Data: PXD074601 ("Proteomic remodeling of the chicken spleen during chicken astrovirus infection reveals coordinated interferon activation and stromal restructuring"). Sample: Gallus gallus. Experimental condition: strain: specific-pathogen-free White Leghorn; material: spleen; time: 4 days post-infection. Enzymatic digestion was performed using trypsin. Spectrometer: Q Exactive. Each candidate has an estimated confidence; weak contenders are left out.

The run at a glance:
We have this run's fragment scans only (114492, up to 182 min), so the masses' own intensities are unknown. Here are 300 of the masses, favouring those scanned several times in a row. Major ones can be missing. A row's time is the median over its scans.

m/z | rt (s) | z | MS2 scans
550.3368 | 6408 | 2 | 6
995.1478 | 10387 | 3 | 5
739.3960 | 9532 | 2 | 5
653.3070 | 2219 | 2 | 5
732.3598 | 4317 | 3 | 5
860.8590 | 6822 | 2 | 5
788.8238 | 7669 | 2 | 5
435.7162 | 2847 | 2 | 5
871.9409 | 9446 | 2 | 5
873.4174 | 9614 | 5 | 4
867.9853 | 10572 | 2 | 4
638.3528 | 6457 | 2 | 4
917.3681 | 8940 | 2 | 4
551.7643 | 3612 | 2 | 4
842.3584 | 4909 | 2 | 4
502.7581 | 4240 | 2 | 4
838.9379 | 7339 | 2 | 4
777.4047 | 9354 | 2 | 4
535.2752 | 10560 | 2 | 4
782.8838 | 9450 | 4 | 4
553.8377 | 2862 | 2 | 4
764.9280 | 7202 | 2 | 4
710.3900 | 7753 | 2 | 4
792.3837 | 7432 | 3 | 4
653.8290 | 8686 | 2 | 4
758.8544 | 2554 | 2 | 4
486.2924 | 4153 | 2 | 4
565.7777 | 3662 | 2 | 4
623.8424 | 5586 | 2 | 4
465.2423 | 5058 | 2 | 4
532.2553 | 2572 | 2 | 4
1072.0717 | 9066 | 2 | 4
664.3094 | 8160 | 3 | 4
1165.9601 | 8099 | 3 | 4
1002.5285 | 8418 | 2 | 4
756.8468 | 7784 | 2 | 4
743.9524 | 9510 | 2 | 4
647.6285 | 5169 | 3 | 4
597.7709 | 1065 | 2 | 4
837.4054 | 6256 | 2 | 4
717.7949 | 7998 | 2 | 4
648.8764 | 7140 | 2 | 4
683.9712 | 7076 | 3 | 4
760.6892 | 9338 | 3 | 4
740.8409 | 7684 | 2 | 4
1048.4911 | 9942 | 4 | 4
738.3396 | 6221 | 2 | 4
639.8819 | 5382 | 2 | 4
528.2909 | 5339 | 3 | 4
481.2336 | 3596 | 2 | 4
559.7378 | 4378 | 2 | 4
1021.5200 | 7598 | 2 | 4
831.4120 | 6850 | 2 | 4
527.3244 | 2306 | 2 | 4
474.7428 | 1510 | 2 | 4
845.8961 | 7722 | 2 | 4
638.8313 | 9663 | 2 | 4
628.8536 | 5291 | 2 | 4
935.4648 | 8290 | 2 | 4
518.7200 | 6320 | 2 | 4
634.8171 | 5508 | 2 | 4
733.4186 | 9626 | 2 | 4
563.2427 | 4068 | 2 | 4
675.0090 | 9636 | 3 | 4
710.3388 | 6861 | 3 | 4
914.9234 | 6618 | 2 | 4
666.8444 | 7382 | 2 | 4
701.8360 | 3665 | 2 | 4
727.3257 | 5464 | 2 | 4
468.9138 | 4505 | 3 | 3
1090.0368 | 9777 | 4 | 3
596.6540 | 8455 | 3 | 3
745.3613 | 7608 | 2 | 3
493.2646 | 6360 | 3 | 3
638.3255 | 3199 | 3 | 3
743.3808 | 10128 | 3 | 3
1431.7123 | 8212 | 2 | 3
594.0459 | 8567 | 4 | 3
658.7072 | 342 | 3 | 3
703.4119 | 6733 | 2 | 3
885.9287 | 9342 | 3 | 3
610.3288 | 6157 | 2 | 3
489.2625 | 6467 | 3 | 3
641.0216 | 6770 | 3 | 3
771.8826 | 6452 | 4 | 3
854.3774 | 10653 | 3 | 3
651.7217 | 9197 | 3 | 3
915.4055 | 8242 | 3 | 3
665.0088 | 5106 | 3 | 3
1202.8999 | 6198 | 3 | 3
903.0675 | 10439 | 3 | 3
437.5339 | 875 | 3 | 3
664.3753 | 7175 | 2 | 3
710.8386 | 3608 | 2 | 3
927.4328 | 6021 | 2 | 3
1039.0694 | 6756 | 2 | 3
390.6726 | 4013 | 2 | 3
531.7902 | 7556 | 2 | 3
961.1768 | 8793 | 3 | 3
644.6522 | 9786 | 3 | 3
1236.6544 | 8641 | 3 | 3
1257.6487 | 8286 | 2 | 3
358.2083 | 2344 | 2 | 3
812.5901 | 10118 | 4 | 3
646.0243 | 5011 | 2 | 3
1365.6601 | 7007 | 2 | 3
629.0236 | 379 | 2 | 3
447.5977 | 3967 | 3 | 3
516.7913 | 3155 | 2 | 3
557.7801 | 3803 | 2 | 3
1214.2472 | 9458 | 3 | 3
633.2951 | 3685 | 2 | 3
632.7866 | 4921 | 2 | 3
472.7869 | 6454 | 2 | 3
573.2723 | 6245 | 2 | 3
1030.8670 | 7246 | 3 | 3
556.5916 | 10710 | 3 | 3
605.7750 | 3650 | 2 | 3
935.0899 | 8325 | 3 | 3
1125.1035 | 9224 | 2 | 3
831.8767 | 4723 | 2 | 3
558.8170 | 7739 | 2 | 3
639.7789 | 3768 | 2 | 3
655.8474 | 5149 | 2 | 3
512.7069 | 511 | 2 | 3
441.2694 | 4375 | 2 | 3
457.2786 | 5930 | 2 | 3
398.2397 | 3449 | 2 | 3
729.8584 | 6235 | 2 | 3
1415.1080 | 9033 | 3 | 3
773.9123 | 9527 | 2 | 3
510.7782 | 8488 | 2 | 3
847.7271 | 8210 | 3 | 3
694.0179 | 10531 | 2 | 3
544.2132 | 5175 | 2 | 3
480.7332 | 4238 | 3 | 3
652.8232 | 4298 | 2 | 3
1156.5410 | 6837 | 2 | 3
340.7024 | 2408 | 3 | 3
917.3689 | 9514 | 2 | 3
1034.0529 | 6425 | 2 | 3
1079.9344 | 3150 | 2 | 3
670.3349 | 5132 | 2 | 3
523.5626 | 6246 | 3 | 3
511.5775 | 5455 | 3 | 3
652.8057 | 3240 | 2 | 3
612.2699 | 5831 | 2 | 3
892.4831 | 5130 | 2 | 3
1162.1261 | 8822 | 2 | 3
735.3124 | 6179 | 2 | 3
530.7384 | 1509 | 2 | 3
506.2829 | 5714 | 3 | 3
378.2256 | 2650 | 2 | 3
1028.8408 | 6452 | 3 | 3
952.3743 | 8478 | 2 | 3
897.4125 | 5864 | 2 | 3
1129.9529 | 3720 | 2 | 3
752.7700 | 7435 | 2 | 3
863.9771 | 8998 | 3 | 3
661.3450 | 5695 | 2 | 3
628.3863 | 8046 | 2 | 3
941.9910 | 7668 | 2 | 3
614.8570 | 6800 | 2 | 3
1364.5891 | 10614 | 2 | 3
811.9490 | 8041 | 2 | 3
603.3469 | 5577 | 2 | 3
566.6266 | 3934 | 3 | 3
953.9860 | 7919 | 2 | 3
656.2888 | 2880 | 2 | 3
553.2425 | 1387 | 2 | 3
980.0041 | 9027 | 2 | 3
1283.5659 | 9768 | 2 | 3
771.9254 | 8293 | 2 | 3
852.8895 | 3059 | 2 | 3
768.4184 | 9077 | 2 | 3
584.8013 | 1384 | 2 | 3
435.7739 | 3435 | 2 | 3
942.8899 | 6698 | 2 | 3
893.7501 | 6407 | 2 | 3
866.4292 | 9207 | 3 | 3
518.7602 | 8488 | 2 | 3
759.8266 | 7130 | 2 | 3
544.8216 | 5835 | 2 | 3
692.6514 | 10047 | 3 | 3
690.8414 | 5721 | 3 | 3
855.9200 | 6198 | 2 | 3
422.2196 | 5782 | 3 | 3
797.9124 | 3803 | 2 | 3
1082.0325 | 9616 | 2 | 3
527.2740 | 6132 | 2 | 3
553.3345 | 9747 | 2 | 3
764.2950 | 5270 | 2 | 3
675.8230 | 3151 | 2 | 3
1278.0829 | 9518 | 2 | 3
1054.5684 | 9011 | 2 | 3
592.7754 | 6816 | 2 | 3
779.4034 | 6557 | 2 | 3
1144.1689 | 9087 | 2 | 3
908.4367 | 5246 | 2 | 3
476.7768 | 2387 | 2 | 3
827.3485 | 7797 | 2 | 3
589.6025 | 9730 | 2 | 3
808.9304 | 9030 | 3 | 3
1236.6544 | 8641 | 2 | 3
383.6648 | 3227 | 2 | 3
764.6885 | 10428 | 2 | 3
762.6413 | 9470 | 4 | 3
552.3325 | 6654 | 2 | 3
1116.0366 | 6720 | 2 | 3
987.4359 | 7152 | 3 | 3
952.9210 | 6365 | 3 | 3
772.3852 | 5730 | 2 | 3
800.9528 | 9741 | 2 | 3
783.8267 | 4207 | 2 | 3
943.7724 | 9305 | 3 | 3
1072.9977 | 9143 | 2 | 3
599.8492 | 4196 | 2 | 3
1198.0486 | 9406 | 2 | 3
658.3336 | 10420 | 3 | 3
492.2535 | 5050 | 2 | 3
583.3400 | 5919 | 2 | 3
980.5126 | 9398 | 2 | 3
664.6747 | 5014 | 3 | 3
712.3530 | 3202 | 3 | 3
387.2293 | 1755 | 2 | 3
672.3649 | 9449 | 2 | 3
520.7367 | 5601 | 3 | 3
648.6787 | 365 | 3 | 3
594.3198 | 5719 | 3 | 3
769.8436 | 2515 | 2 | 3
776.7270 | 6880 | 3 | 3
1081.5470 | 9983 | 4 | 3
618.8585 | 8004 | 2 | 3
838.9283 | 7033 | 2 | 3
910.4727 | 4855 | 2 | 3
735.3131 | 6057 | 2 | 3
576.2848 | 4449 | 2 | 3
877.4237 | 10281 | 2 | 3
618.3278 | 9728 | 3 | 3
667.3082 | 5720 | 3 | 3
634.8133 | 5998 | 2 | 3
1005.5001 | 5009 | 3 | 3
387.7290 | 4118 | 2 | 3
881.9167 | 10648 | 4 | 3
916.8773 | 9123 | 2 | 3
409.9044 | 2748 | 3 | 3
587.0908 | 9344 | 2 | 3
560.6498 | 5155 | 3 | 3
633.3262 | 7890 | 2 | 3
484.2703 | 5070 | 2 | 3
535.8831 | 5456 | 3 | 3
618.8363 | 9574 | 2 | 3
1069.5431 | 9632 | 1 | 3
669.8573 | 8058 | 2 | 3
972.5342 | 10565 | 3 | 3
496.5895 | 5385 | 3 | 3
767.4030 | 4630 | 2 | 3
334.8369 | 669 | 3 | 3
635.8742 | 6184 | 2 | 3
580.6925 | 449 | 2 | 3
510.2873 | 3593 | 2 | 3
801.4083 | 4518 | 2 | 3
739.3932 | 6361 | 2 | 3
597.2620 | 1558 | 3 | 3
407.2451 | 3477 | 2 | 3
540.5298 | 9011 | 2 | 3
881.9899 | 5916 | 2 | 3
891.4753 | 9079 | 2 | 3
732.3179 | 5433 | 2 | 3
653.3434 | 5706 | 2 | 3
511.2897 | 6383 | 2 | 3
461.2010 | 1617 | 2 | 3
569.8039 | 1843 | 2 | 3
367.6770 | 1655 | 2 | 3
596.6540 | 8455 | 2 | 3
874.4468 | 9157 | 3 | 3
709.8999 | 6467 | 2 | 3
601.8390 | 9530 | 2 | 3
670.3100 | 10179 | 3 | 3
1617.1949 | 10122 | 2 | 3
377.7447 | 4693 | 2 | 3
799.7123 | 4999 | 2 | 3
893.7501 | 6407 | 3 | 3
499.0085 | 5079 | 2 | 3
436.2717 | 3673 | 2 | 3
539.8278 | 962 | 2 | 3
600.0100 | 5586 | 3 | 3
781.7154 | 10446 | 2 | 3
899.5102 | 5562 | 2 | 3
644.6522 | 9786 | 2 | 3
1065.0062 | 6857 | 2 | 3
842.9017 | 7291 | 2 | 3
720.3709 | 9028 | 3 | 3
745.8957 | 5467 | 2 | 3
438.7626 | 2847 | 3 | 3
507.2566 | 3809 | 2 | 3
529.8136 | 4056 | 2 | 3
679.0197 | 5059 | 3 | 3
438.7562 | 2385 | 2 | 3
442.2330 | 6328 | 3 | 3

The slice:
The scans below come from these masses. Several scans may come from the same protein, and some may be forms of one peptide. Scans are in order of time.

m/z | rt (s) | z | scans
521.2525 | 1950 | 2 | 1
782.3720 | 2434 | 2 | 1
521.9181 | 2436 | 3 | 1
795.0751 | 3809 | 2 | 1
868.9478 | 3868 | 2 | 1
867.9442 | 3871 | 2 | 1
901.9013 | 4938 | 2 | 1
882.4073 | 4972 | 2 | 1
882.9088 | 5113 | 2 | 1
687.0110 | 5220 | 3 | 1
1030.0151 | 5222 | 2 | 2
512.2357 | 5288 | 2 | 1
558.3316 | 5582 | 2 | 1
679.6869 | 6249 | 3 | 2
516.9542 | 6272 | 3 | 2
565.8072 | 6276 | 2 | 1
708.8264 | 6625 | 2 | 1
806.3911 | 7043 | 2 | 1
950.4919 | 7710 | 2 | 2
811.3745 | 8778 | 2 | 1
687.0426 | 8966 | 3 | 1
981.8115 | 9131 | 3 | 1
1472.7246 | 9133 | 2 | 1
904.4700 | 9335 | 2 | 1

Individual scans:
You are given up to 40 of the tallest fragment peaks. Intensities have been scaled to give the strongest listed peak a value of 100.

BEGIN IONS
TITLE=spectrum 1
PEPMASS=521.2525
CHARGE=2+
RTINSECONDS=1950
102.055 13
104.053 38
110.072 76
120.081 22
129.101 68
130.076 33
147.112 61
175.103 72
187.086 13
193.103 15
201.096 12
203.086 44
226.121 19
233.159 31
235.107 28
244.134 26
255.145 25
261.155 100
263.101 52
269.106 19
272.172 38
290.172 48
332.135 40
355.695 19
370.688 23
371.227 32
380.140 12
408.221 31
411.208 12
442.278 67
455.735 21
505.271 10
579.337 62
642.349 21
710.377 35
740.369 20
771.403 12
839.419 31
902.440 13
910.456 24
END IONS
Annotation:
  110.07 immonium H
  442.28 y4
  579.34 y5
  290.17 y5++
  203.09 b2
  272.17 y2
  104.05 immonium M
  710.38 y6
  839.42 y7
  255.15 y2-NH3
  910.46 y8
  455.74 y8++
  269.11 internal-MH
  355.70 y6++
  102.06 immonium E
  411.21 y7-H2O++
Match: MAEMHAVPR, 99%

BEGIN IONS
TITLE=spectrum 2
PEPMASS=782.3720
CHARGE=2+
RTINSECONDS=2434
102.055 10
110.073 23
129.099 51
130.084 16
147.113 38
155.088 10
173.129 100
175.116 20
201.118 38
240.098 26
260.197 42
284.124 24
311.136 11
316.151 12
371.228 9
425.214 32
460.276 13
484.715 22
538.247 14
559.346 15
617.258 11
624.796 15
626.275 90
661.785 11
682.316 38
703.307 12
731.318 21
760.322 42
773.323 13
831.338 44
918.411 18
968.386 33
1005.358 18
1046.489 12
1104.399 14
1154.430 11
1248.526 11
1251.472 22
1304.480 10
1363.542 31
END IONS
Annotation:
  173.13 a2
  260.20 y2
  147.11 y1
  682.32 y12++
  624.80 y11++
  559.35 y5
  460.28 y4
  316.15 b3
  102.06 immonium E
  371.23 y3-H2O
Match: TVDSDKEDDVAELK, 90%

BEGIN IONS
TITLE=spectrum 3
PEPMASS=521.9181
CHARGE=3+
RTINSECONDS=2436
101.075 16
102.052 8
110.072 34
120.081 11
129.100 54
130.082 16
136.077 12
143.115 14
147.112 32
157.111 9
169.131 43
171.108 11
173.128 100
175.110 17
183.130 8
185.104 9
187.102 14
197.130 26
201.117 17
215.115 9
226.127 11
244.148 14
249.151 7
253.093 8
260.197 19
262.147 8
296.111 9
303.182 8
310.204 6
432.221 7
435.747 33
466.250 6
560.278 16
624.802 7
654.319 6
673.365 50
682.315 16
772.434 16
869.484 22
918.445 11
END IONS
The same neutral mass as scan 2, at another charge and at about the same time. Shared peaks include scan 2's y1, y2, y11++ and y12++.
Annotation:
  173.13 a2
  147.11 y1
  260.20 y2
  682.32 y12++
  918.45 y8
  624.80 y11++
Match: TVDSDKEDDVAELK, 90%

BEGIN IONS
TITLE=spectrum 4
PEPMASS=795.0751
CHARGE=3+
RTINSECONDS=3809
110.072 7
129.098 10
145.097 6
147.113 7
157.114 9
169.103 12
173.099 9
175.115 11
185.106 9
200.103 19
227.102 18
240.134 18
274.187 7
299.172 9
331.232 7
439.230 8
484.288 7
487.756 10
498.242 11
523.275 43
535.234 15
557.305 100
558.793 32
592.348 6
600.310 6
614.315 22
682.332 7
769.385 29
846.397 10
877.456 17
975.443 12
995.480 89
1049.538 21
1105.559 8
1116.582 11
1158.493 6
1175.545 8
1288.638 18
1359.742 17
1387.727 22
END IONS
Annotation:
  557.31 y5
  995.48 y9
  769.39 y7
  1387.73 b15
  1049.54 b11
  240.13 internal-APA
  227.10 internal-PE
  1359.74 a15
  498.24 y9++
  1105.56 y22++
  274.19 y2
  145.10 a2
  600.31 b13-H2O++
Match: ATPSAARPEPAPAAVPEPDPGEVR as its M+1 isotope, 90%

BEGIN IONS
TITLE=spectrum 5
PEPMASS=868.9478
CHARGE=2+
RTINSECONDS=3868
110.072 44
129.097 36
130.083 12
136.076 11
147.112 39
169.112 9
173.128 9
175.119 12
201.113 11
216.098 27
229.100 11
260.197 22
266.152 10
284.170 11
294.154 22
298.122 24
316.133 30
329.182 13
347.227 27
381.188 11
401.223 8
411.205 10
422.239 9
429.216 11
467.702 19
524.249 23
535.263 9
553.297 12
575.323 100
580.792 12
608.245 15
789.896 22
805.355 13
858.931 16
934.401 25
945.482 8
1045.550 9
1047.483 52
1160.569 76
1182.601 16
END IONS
Annotation:
  575.32 y5
  1160.57 b11
  1047.48 b10
  110.07 immonium H
  147.11 y1
  316.13 internal-PMS
  347.23 y3
  934.40 b9
  298.12 internal-PMS-H2O
  524.25 b10++
  260.20 y2
  294.15 b3
  789.90 y14++
  467.70 b9++
  1182.60 y10
  858.93 precursor-H2O++
  805.36 b8
  580.79 b11++
  429.22 internal-IPMS
  229.10 internal-PM
  381.19 b4
  1045.55 y9
  535.26 b6-H2O
Match: VGHSTAHDEIIPMSIK as its M+2 isotope, 99%

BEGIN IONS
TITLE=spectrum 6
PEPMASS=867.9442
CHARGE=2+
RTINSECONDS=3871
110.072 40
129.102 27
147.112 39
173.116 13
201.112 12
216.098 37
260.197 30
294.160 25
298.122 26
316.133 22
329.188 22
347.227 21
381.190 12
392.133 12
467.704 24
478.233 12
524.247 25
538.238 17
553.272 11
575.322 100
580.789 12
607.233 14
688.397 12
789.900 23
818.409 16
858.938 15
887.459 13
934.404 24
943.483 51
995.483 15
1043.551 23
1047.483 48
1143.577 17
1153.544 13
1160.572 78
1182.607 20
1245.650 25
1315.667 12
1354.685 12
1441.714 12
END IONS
Annotation:
  575.32 y5
  1160.57 b11
  1047.48 b10
  110.07 immonium H
  147.11 y1
  260.20 y2
  129.10 a2
  298.12 internal-PMS-H2O
  524.25 b10++
  294.16 b3
  467.70 b9++
  934.40 b9
  789.90 y14++
  316.13 internal-PMS
  347.23 y3
  1182.61 y10
  818.41 y15++
  858.94 precursor-H2O++
  688.40 y6
  1441.71 y13
  1354.69 y12
  580.79 b11++
  381.19 b4
  553.27 b6
Match: VGHSTAHDEIIPMSIK, 99%

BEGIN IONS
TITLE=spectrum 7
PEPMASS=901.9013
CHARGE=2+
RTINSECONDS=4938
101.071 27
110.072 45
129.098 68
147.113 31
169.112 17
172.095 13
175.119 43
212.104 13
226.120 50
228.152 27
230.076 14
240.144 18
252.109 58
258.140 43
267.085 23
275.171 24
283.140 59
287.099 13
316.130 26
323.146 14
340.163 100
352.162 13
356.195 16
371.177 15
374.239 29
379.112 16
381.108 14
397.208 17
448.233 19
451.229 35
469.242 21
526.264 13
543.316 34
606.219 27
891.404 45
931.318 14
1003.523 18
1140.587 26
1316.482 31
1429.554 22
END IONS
Annotation:
  110.07 immonium H
  258.14 y2-NH3
  147.11 y1
  1316.48 b12
  374.24 y3
  101.07 immonium Q
  1140.59 y10
  275.17 y2
  1429.55 b13
  1003.52 y9
  230.08 b2
  931.32 b8
  287.10 b3
Match: NDGNC[+45.9877]IHMVDNGIVQK, 99%

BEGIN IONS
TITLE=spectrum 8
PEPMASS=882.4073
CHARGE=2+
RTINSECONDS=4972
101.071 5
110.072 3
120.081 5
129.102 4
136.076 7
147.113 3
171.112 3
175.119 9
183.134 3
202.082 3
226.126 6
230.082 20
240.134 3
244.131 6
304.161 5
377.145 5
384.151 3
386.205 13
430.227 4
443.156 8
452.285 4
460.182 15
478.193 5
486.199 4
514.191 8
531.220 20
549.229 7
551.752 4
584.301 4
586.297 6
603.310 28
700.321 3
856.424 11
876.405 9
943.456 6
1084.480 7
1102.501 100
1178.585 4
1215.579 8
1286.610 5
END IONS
Annotation:
  1102.50 y10
  603.31 y5
  531.22 b5-H2O
  460.18 b4-H2O
  175.12 y1
  876.41 y8
  1215.58 y11
  549.23 b5
  1084.48 y10-H2O
  120.08 immonium F
  478.19 b4
  377.15 b3
  304.16 y2
  1286.61 y12
  551.75 y10++
  700.32 y6-H2O
  202.08 a2
  171.11 internal-GI
Match: DNFTAIPEGTN[+0.9840]GIEER, 95%

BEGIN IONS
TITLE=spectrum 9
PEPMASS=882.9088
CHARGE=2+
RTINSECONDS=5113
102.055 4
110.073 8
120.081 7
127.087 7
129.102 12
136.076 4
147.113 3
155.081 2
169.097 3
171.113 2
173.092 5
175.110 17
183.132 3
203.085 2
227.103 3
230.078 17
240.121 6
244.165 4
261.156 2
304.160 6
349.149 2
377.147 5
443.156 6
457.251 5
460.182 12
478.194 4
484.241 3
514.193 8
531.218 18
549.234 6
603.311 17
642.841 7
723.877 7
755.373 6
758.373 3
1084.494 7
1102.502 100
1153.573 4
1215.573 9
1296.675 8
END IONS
Annotation:
  1102.50 y10
  531.22 b5-H2O
  603.31 y5
  230.08 b2
  460.18 b4-H2O
  1215.57 y11
  120.08 immonium F
  1084.49 y10-H2O
  304.16 y2
  549.23 b5
  377.15 b3
  173.09 internal-TA
  102.06 immonium E
  478.19 b4
  227.10 internal-PE
  155.08 internal-TA-H2O
  171.11 internal-GI
  349.15 a3
Match: DNFTAIPEGTN[+0.9840]GIEER as its M+1 isotope, 80%

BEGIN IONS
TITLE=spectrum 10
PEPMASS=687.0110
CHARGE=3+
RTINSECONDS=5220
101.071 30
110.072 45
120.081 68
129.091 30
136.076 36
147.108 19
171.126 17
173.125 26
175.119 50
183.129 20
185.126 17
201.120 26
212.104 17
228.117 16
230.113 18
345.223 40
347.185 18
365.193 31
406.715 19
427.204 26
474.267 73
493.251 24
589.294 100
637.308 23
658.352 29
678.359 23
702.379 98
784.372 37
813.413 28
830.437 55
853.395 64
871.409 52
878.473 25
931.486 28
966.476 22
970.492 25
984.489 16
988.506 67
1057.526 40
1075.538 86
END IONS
Annotation:
  589.29 y5
  702.38 y6
  1075.54 y10
  474.27 y4
  120.08 immonium F
  988.51 y9
  853.40 b8-H2O
  830.44 y7
  871.41 b8
  175.12 y1
  110.07 immonium H
  1057.53 y10-H2O
  345.22 y3
  784.37 b7
  365.19 b3
  101.07 immonium Q
  931.49 y8
  813.41 y7-NH3
  427.20 b8-H2O++
  970.49 y9-H2O
  493.25 b4
  637.31 b6
  966.48 b9-H2O
  406.72 y7-H2O++
  347.19 b3-H2O
  230.11 internal-TQ
  212.10 internal-TQ-H2O
  984.49 b9
Match: NLHQSGFSLSGTQIDEGIR, 99%

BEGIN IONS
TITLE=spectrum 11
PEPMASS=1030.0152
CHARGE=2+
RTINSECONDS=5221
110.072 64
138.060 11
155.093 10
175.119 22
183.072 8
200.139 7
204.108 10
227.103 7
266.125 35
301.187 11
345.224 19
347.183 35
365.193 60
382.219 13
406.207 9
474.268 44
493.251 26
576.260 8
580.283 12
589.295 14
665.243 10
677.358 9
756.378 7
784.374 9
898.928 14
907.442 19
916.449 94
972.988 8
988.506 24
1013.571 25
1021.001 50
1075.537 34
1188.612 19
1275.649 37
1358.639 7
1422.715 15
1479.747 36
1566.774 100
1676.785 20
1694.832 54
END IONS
Same neutral mass as scan 10, at another charge and at about the same time. Shared peaks include scan 10's b4, b7, y1, y3, y4, y5, y9 and y10.
Annotation:
  1566.77 y15
  916.45 y17++
  110.07 immonium H
  365.19 b3
  1694.83 y16
  1021.00 precursor-H2O++
  474.27 y4
  1275.65 y12
  1479.75 y14
  347.18 b3-H2O
  266.13 internal-HQ
  1075.54 y10
  493.25 b4
  988.51 y9
  175.12 y1
  907.44 y17-H2O++
  345.22 y3
  1188.61 y11
  1422.72 y13
  589.30 y5
  580.28 b5
  784.37 b7
  972.99 y18++
  200.14 a2
  756.38 a7
Match: NLHQSGFSLSGTQIDEGIR, 99%

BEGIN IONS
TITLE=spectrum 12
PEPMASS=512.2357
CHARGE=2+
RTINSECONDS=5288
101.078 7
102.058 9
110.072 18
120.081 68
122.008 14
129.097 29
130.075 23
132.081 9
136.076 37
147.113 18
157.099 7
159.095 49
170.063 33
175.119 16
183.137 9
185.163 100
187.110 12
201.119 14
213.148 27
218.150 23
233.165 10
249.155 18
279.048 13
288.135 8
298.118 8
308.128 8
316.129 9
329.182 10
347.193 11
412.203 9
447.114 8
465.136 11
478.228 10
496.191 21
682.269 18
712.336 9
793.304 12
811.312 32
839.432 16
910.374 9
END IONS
Annotation:
  185.16 a2
  811.31 y6
  218.15 y2
  496.19 y4
  682.27 y5
  147.11 y1
  793.30 y6-H2O
  347.19 y3
  329.18 y3-H2O
  910.37 y7
Match: LVEWC[+45.9877]EAK, 99%

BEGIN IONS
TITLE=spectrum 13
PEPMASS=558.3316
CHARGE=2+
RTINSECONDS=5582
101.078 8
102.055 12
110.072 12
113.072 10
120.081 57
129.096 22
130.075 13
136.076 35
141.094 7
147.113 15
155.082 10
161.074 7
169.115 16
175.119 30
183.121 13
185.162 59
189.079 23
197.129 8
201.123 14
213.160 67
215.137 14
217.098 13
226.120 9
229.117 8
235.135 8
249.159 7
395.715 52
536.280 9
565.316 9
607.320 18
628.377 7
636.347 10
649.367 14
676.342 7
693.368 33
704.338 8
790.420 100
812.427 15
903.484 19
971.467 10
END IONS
Annotation:
  790.42 y8
  213.16 b2
  185.16 a2
  120.08 immonium F
  395.72 y8++
  693.37 y7
  175.12 y1
  636.35 y6
  155.08 internal-PG
  226.12 internal-PGA
  565.32 y5
  676.34 y7-NH3
Match: VLLPGAATFAR, 99%

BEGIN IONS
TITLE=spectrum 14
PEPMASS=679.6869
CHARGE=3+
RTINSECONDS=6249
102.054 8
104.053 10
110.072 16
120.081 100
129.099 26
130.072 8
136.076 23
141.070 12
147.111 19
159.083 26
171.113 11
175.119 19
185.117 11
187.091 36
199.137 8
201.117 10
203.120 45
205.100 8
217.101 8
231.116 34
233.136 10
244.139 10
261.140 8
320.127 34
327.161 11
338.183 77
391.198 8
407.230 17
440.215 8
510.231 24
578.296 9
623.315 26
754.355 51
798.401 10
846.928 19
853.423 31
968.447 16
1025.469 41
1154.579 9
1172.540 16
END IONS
Annotation:
  338.18 internal-VHT
  203.12 a2
  231.12 b2
  136.08 immonium Y
  147.11 y1
  846.93 y15++
  407.23 y3
  110.07 immonium H
  104.05 immonium M
  798.40 y14++
  1154.58 y9
  440.22 internal-PGGID
Match: MVIPGGIDVHTHLQMPYK as its M+1 isotope, 90%

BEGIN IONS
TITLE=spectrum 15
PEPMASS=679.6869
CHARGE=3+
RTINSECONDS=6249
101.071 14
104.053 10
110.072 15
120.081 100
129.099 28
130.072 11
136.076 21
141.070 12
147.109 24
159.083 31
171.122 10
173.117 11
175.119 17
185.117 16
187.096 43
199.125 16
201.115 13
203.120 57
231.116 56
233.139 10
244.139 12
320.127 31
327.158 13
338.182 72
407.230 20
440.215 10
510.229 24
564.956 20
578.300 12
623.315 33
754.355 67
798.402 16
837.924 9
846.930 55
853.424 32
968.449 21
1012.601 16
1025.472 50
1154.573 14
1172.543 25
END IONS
Annotation:
  338.18 internal-VHT
  203.12 a2
  231.12 b2
  846.93 y15++
  136.08 immonium Y
  407.23 y3
  564.96 y15+++
  798.40 y14++
  110.07 immonium H
  1154.57 y9
  101.07 immonium Q
  104.05 immonium M
  440.22 internal-PGGID
  837.92 y15-H2O++
Match: MVIPGGIDVHTHLQMPYK as its M+1 isotope, 90%

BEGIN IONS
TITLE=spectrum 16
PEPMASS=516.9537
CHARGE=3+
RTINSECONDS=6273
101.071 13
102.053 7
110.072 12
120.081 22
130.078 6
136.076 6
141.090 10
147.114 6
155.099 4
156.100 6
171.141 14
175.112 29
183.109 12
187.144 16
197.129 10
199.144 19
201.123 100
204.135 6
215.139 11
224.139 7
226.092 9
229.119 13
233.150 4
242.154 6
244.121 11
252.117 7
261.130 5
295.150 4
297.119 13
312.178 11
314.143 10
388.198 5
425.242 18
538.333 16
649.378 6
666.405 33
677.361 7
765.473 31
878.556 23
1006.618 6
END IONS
Annotation:
  201.12 a2
  666.41 y5
  765.47 y6
  878.56 y7
  101.07 immonium Q
  229.12 b2
  110.07 immonium H
  312.18 y2
  314.14 internal-NAQ
  649.38 y5-NH3
  1006.62 y8
  295.15 y2-NH3
Match: DLENAQLVQILHR, 99%

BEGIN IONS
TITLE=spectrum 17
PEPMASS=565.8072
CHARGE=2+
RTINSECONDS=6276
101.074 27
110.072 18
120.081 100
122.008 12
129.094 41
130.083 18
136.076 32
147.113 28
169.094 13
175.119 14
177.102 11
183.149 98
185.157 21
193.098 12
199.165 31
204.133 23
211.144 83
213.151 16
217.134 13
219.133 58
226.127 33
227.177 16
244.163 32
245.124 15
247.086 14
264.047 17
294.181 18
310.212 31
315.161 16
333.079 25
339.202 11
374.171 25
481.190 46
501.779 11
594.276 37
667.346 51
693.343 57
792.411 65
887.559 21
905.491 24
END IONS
Annotation:
  792.41 y7
  693.34 y6
  481.19 y4
  594.28 y5
  310.21 internal-PLV
  147.11 y1
  905.49 y8
  204.13 y2
  339.20 b4
  501.78 y9++
Match: GAPLVVIC[+45.9877]QGK, 99%

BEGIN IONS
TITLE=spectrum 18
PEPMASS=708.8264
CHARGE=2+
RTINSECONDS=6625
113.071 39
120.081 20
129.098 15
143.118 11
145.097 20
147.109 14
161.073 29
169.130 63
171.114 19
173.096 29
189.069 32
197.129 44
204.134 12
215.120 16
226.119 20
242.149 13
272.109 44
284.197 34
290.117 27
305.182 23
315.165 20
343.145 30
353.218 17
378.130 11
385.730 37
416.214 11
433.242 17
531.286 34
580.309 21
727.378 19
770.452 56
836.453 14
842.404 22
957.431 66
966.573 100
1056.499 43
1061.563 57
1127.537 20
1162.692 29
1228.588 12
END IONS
Annotation:
  957.43 y8
  272.11 b3-H2O
  1056.50 y9
  189.07 b2
  343.15 b4-H2O
  161.07 a2
  290.12 b3
  305.18 y3
  842.40 y7
  580.31 y5
  120.08 immonium F
  1127.54 y10
  727.38 y6
  433.24 y4
  1228.59 y11
  416.21 y4-NH3
  378.13 internal-DDF
Match: GMTAVDDFFQGTK, 99%

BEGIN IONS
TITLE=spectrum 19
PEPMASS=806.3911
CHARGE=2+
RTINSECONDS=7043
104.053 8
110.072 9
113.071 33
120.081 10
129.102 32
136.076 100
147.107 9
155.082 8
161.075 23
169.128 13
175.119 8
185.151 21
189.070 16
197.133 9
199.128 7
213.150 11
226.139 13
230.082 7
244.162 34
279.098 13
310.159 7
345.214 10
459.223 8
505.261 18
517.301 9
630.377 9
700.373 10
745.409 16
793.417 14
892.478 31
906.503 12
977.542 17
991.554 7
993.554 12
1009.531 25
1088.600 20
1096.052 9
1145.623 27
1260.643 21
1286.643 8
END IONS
Annotation:
  136.08 immonium Y
  129.10 y1-H2O
  892.48 y8
  1145.62 y11
  161.08 a2
  1260.64 y12
  1088.60 y10
  189.07 b2
  745.41 y7
  279.10 internal-YD
  345.21 y3
  120.08 immonium F
  630.38 y6
  517.30 y5
  459.22 internal-PVFD
  155.08 internal-GP
  104.05 immonium M
  991.55 y9
Match: GMYDGPVFDLTATPK, 99%

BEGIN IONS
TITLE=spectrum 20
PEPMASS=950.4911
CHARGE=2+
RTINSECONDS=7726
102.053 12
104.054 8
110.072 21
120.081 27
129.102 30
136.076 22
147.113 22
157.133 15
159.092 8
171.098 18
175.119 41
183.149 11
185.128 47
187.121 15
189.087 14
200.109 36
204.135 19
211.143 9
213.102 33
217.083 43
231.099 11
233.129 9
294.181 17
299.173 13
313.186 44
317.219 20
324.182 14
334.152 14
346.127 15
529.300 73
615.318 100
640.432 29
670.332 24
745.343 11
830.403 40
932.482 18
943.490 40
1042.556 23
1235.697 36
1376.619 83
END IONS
Annotation:
  529.30 y5
  185.13 b2
  830.40 y7
  943.49 y8
  129.10 y1-H2O
  1042.56 y9
  147.11 y1
  317.22 y3
  157.13 a2
  745.34 b8
  159.09 immonium W
Match: IAVGSDSDLVIWDPDAVK, 90%

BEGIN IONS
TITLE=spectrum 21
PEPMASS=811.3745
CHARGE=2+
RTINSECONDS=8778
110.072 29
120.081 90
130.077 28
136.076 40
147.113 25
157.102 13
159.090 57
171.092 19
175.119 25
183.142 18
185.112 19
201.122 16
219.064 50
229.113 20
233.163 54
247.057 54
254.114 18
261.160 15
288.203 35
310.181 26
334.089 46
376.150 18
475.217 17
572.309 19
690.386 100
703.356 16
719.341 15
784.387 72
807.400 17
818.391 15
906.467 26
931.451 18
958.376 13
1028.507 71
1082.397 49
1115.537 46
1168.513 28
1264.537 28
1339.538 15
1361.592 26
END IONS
Annotation:
  120.08 immonium F
  784.39 y6
  1028.51 y8
  233.16 a2
  247.06 internal-PC[+45.9877]
  219.06 internal-PC[+45.9877]-CO
  1115.54 y9
  334.09 internal-PC[+45.9877]S
  136.08 immonium Y
  1264.54 y10
  1361.59 y11
  147.11 y1
  572.31 y4
  931.45 y7
  376.15 internal-PDY
  475.22 internal-PDYV
  261.16 b2
  719.34 internal-PFPDYV
Match: FLPC[+45.9877]SPFPDYVYK, 99%

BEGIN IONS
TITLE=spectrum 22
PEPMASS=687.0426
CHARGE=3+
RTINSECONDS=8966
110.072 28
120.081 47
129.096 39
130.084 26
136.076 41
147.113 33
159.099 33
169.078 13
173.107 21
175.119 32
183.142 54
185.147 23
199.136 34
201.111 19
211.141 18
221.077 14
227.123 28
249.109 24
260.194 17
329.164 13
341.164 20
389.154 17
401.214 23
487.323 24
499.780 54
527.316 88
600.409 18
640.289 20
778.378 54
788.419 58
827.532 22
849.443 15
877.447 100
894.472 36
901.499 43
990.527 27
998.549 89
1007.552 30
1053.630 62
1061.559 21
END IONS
Annotation:
  877.45 b7
  998.55 y9
  788.42 y7
  499.78 y9++
  778.38 b6
  120.08 immonium F
  901.50 y8
  147.11 y1
  990.53 b8
  130.08 y1-NH3
  1061.56 b9
  640.29 internal-PLAEND
  211.14 internal-PL
  260.19 y2
Match: KEMIFEVLAPLAENDVIK, 90%

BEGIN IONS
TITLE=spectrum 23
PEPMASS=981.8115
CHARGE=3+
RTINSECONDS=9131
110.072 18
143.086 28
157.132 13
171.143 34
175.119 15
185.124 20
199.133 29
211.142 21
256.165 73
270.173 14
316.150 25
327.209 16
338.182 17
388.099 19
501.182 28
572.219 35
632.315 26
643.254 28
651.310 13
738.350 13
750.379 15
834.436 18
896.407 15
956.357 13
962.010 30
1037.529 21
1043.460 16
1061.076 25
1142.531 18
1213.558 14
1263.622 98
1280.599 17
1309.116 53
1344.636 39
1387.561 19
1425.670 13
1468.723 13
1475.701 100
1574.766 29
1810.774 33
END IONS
Annotation:
  1475.70 y13
  1263.62 y11
  256.17 b3
  1309.12 y24++
  1344.64 y25++
  1574.77 y14
  632.32 y11++
  1037.53 y9
  1142.53 y20-NH3++
  110.07 immonium H
  1280.60 y23++
  750.38 y6
  175.12 y1
  651.31 y5
  1468.72 b15
  738.35 y13++
Match: AALAGGTTMIMDHVVPDPESSLVEAFER, 90%

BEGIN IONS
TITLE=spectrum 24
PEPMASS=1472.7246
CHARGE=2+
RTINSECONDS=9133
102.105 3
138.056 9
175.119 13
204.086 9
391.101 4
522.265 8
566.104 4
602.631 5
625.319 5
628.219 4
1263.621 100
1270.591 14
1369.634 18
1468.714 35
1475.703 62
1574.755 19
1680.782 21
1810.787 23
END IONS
Annotation:
  1263.62 y11
  1475.70 y13
  1468.71 b15
  1680.78 b17
  1574.76 y14
  1369.63 b14
  1270.59 b13
  175.12 y1
  522.27 y4
  625.32 b8-H2O
Match: AALAGGTTMIMDHVVPDPESSLVEAFER as its M+1 isotope, 60%

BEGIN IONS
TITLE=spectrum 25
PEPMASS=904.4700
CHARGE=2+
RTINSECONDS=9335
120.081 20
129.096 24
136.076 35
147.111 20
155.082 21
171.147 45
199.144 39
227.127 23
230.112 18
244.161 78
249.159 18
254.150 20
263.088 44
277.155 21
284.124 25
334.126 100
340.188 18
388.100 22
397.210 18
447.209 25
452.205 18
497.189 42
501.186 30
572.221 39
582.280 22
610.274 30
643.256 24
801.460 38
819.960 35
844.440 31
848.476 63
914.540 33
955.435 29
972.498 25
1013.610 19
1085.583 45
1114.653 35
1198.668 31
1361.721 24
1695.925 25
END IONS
Annotation:
  334.13 b3
  1085.58 y10
  263.09 b2
  497.19 internal-C[+45.9877]ALY
  136.08 immonium Y
  1198.67 y11
  844.44 y8
  610.27 b5
  447.21 b4
  972.50 y9
  1361.72 y12
  582.28 a5
  147.11 y1
Match: IC[+45.9877]ALYILQGTVEDVPK, 99%

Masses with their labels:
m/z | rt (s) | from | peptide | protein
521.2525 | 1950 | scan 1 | MAEMHAVPR | DPYSL3
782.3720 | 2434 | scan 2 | TVDSDKEDDVAELK | RAP1GDS1
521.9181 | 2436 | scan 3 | TVDSDKEDDVAELK | RAP1GDS1
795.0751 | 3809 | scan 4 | ATPSAARPEPAPAAVPEPDPGEVR as its M+1 isotope | DPYSL3
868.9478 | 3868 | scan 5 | VGHSTAHDEIIPMSIK as its M+2 isotope | MLEC
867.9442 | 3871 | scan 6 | VGHSTAHDEIIPMSIK | MLEC
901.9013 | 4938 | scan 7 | NDGNC[+45.9877]IHMVDNGIVQK | RAP1GDS1
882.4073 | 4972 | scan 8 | DNFTAIPEGTN[+0.9840]GIEER | DPYSL3
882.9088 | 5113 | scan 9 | DNFTAIPEGTN[+0.9840]GIEER as its M+1 isotope (uncertain) | DPYSL3, if the peptide is right
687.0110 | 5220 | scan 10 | NLHQSGFSLSGTQIDEGIR | DPYSL3
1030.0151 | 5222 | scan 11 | NLHQSGFSLSGTQIDEGIR | DPYSL3
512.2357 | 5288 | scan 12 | LVEWC[+45.9877]EAK | RAP1GDS1
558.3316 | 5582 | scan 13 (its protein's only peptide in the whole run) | VLLPGAATFAR | RABIF (rests on one peptide)
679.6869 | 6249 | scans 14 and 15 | MVIPGGIDVHTHLQMPYK as its M+1 isotope | DPYSL3
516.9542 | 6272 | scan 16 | DLENAQLVQILHR | RAP1GDS1
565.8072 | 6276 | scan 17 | GAPLVVIC[+45.9877]QGK | DPYSL3
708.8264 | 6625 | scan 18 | GMTAVDDFFQGTK | DPYSL3
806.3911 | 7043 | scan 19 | GMYDGPVFDLTATPK | DPYSL3
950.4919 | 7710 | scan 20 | IAVGSDSDLVIWDPDAVK | DPYSL3
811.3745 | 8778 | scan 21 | FLPC[+45.9877]SPFPDYVYK | DPYSL3
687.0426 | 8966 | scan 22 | KEMIFEVLAPLAENDVIK | RAP1GDS1
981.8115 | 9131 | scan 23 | AALAGGTTMIMDHVVPDPESSLVEAFER | DPYSL3
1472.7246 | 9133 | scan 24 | AALAGGTTMIMDHVVPDPESSLVEAFER as its M+1 isotope (uncertain) | DPYSL3, if the peptide is right
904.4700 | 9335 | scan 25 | IC[+45.9877]ALYILQGTVEDVPK | MLEC

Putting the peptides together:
- Scans 1, 4, 8, 10, 11, 14, 15, 17, 18, 19, 20, 21 and 23: 11 peptides of Dihydropyrimidinase like 3 (DPYSL3, A0A1D5PZ51). These scans cover residues 57-80, 148-206, 430-445, 485-502, 525-535, 552-564, 572-595 and 616-634 of its 654 residues. Scans 9 and 24 may belong here too.
- Scans 2, 3, 7, 12, 16 and 22: 5 peptides of Rap1 GTPase-GDP dissociation stimulator 1 (RAP1GDS1, A0A8V0XPC2). These scans cover residues 238-255, 274-287, 343-358, 447-454 and 525-537 of its 604 residues.
- Scans 5, 6 and 25: 2 peptides of Malectin (MLEC, A0A8V1A1R4). These scans cover residues 145-160 and 191-206 of its 278 residues.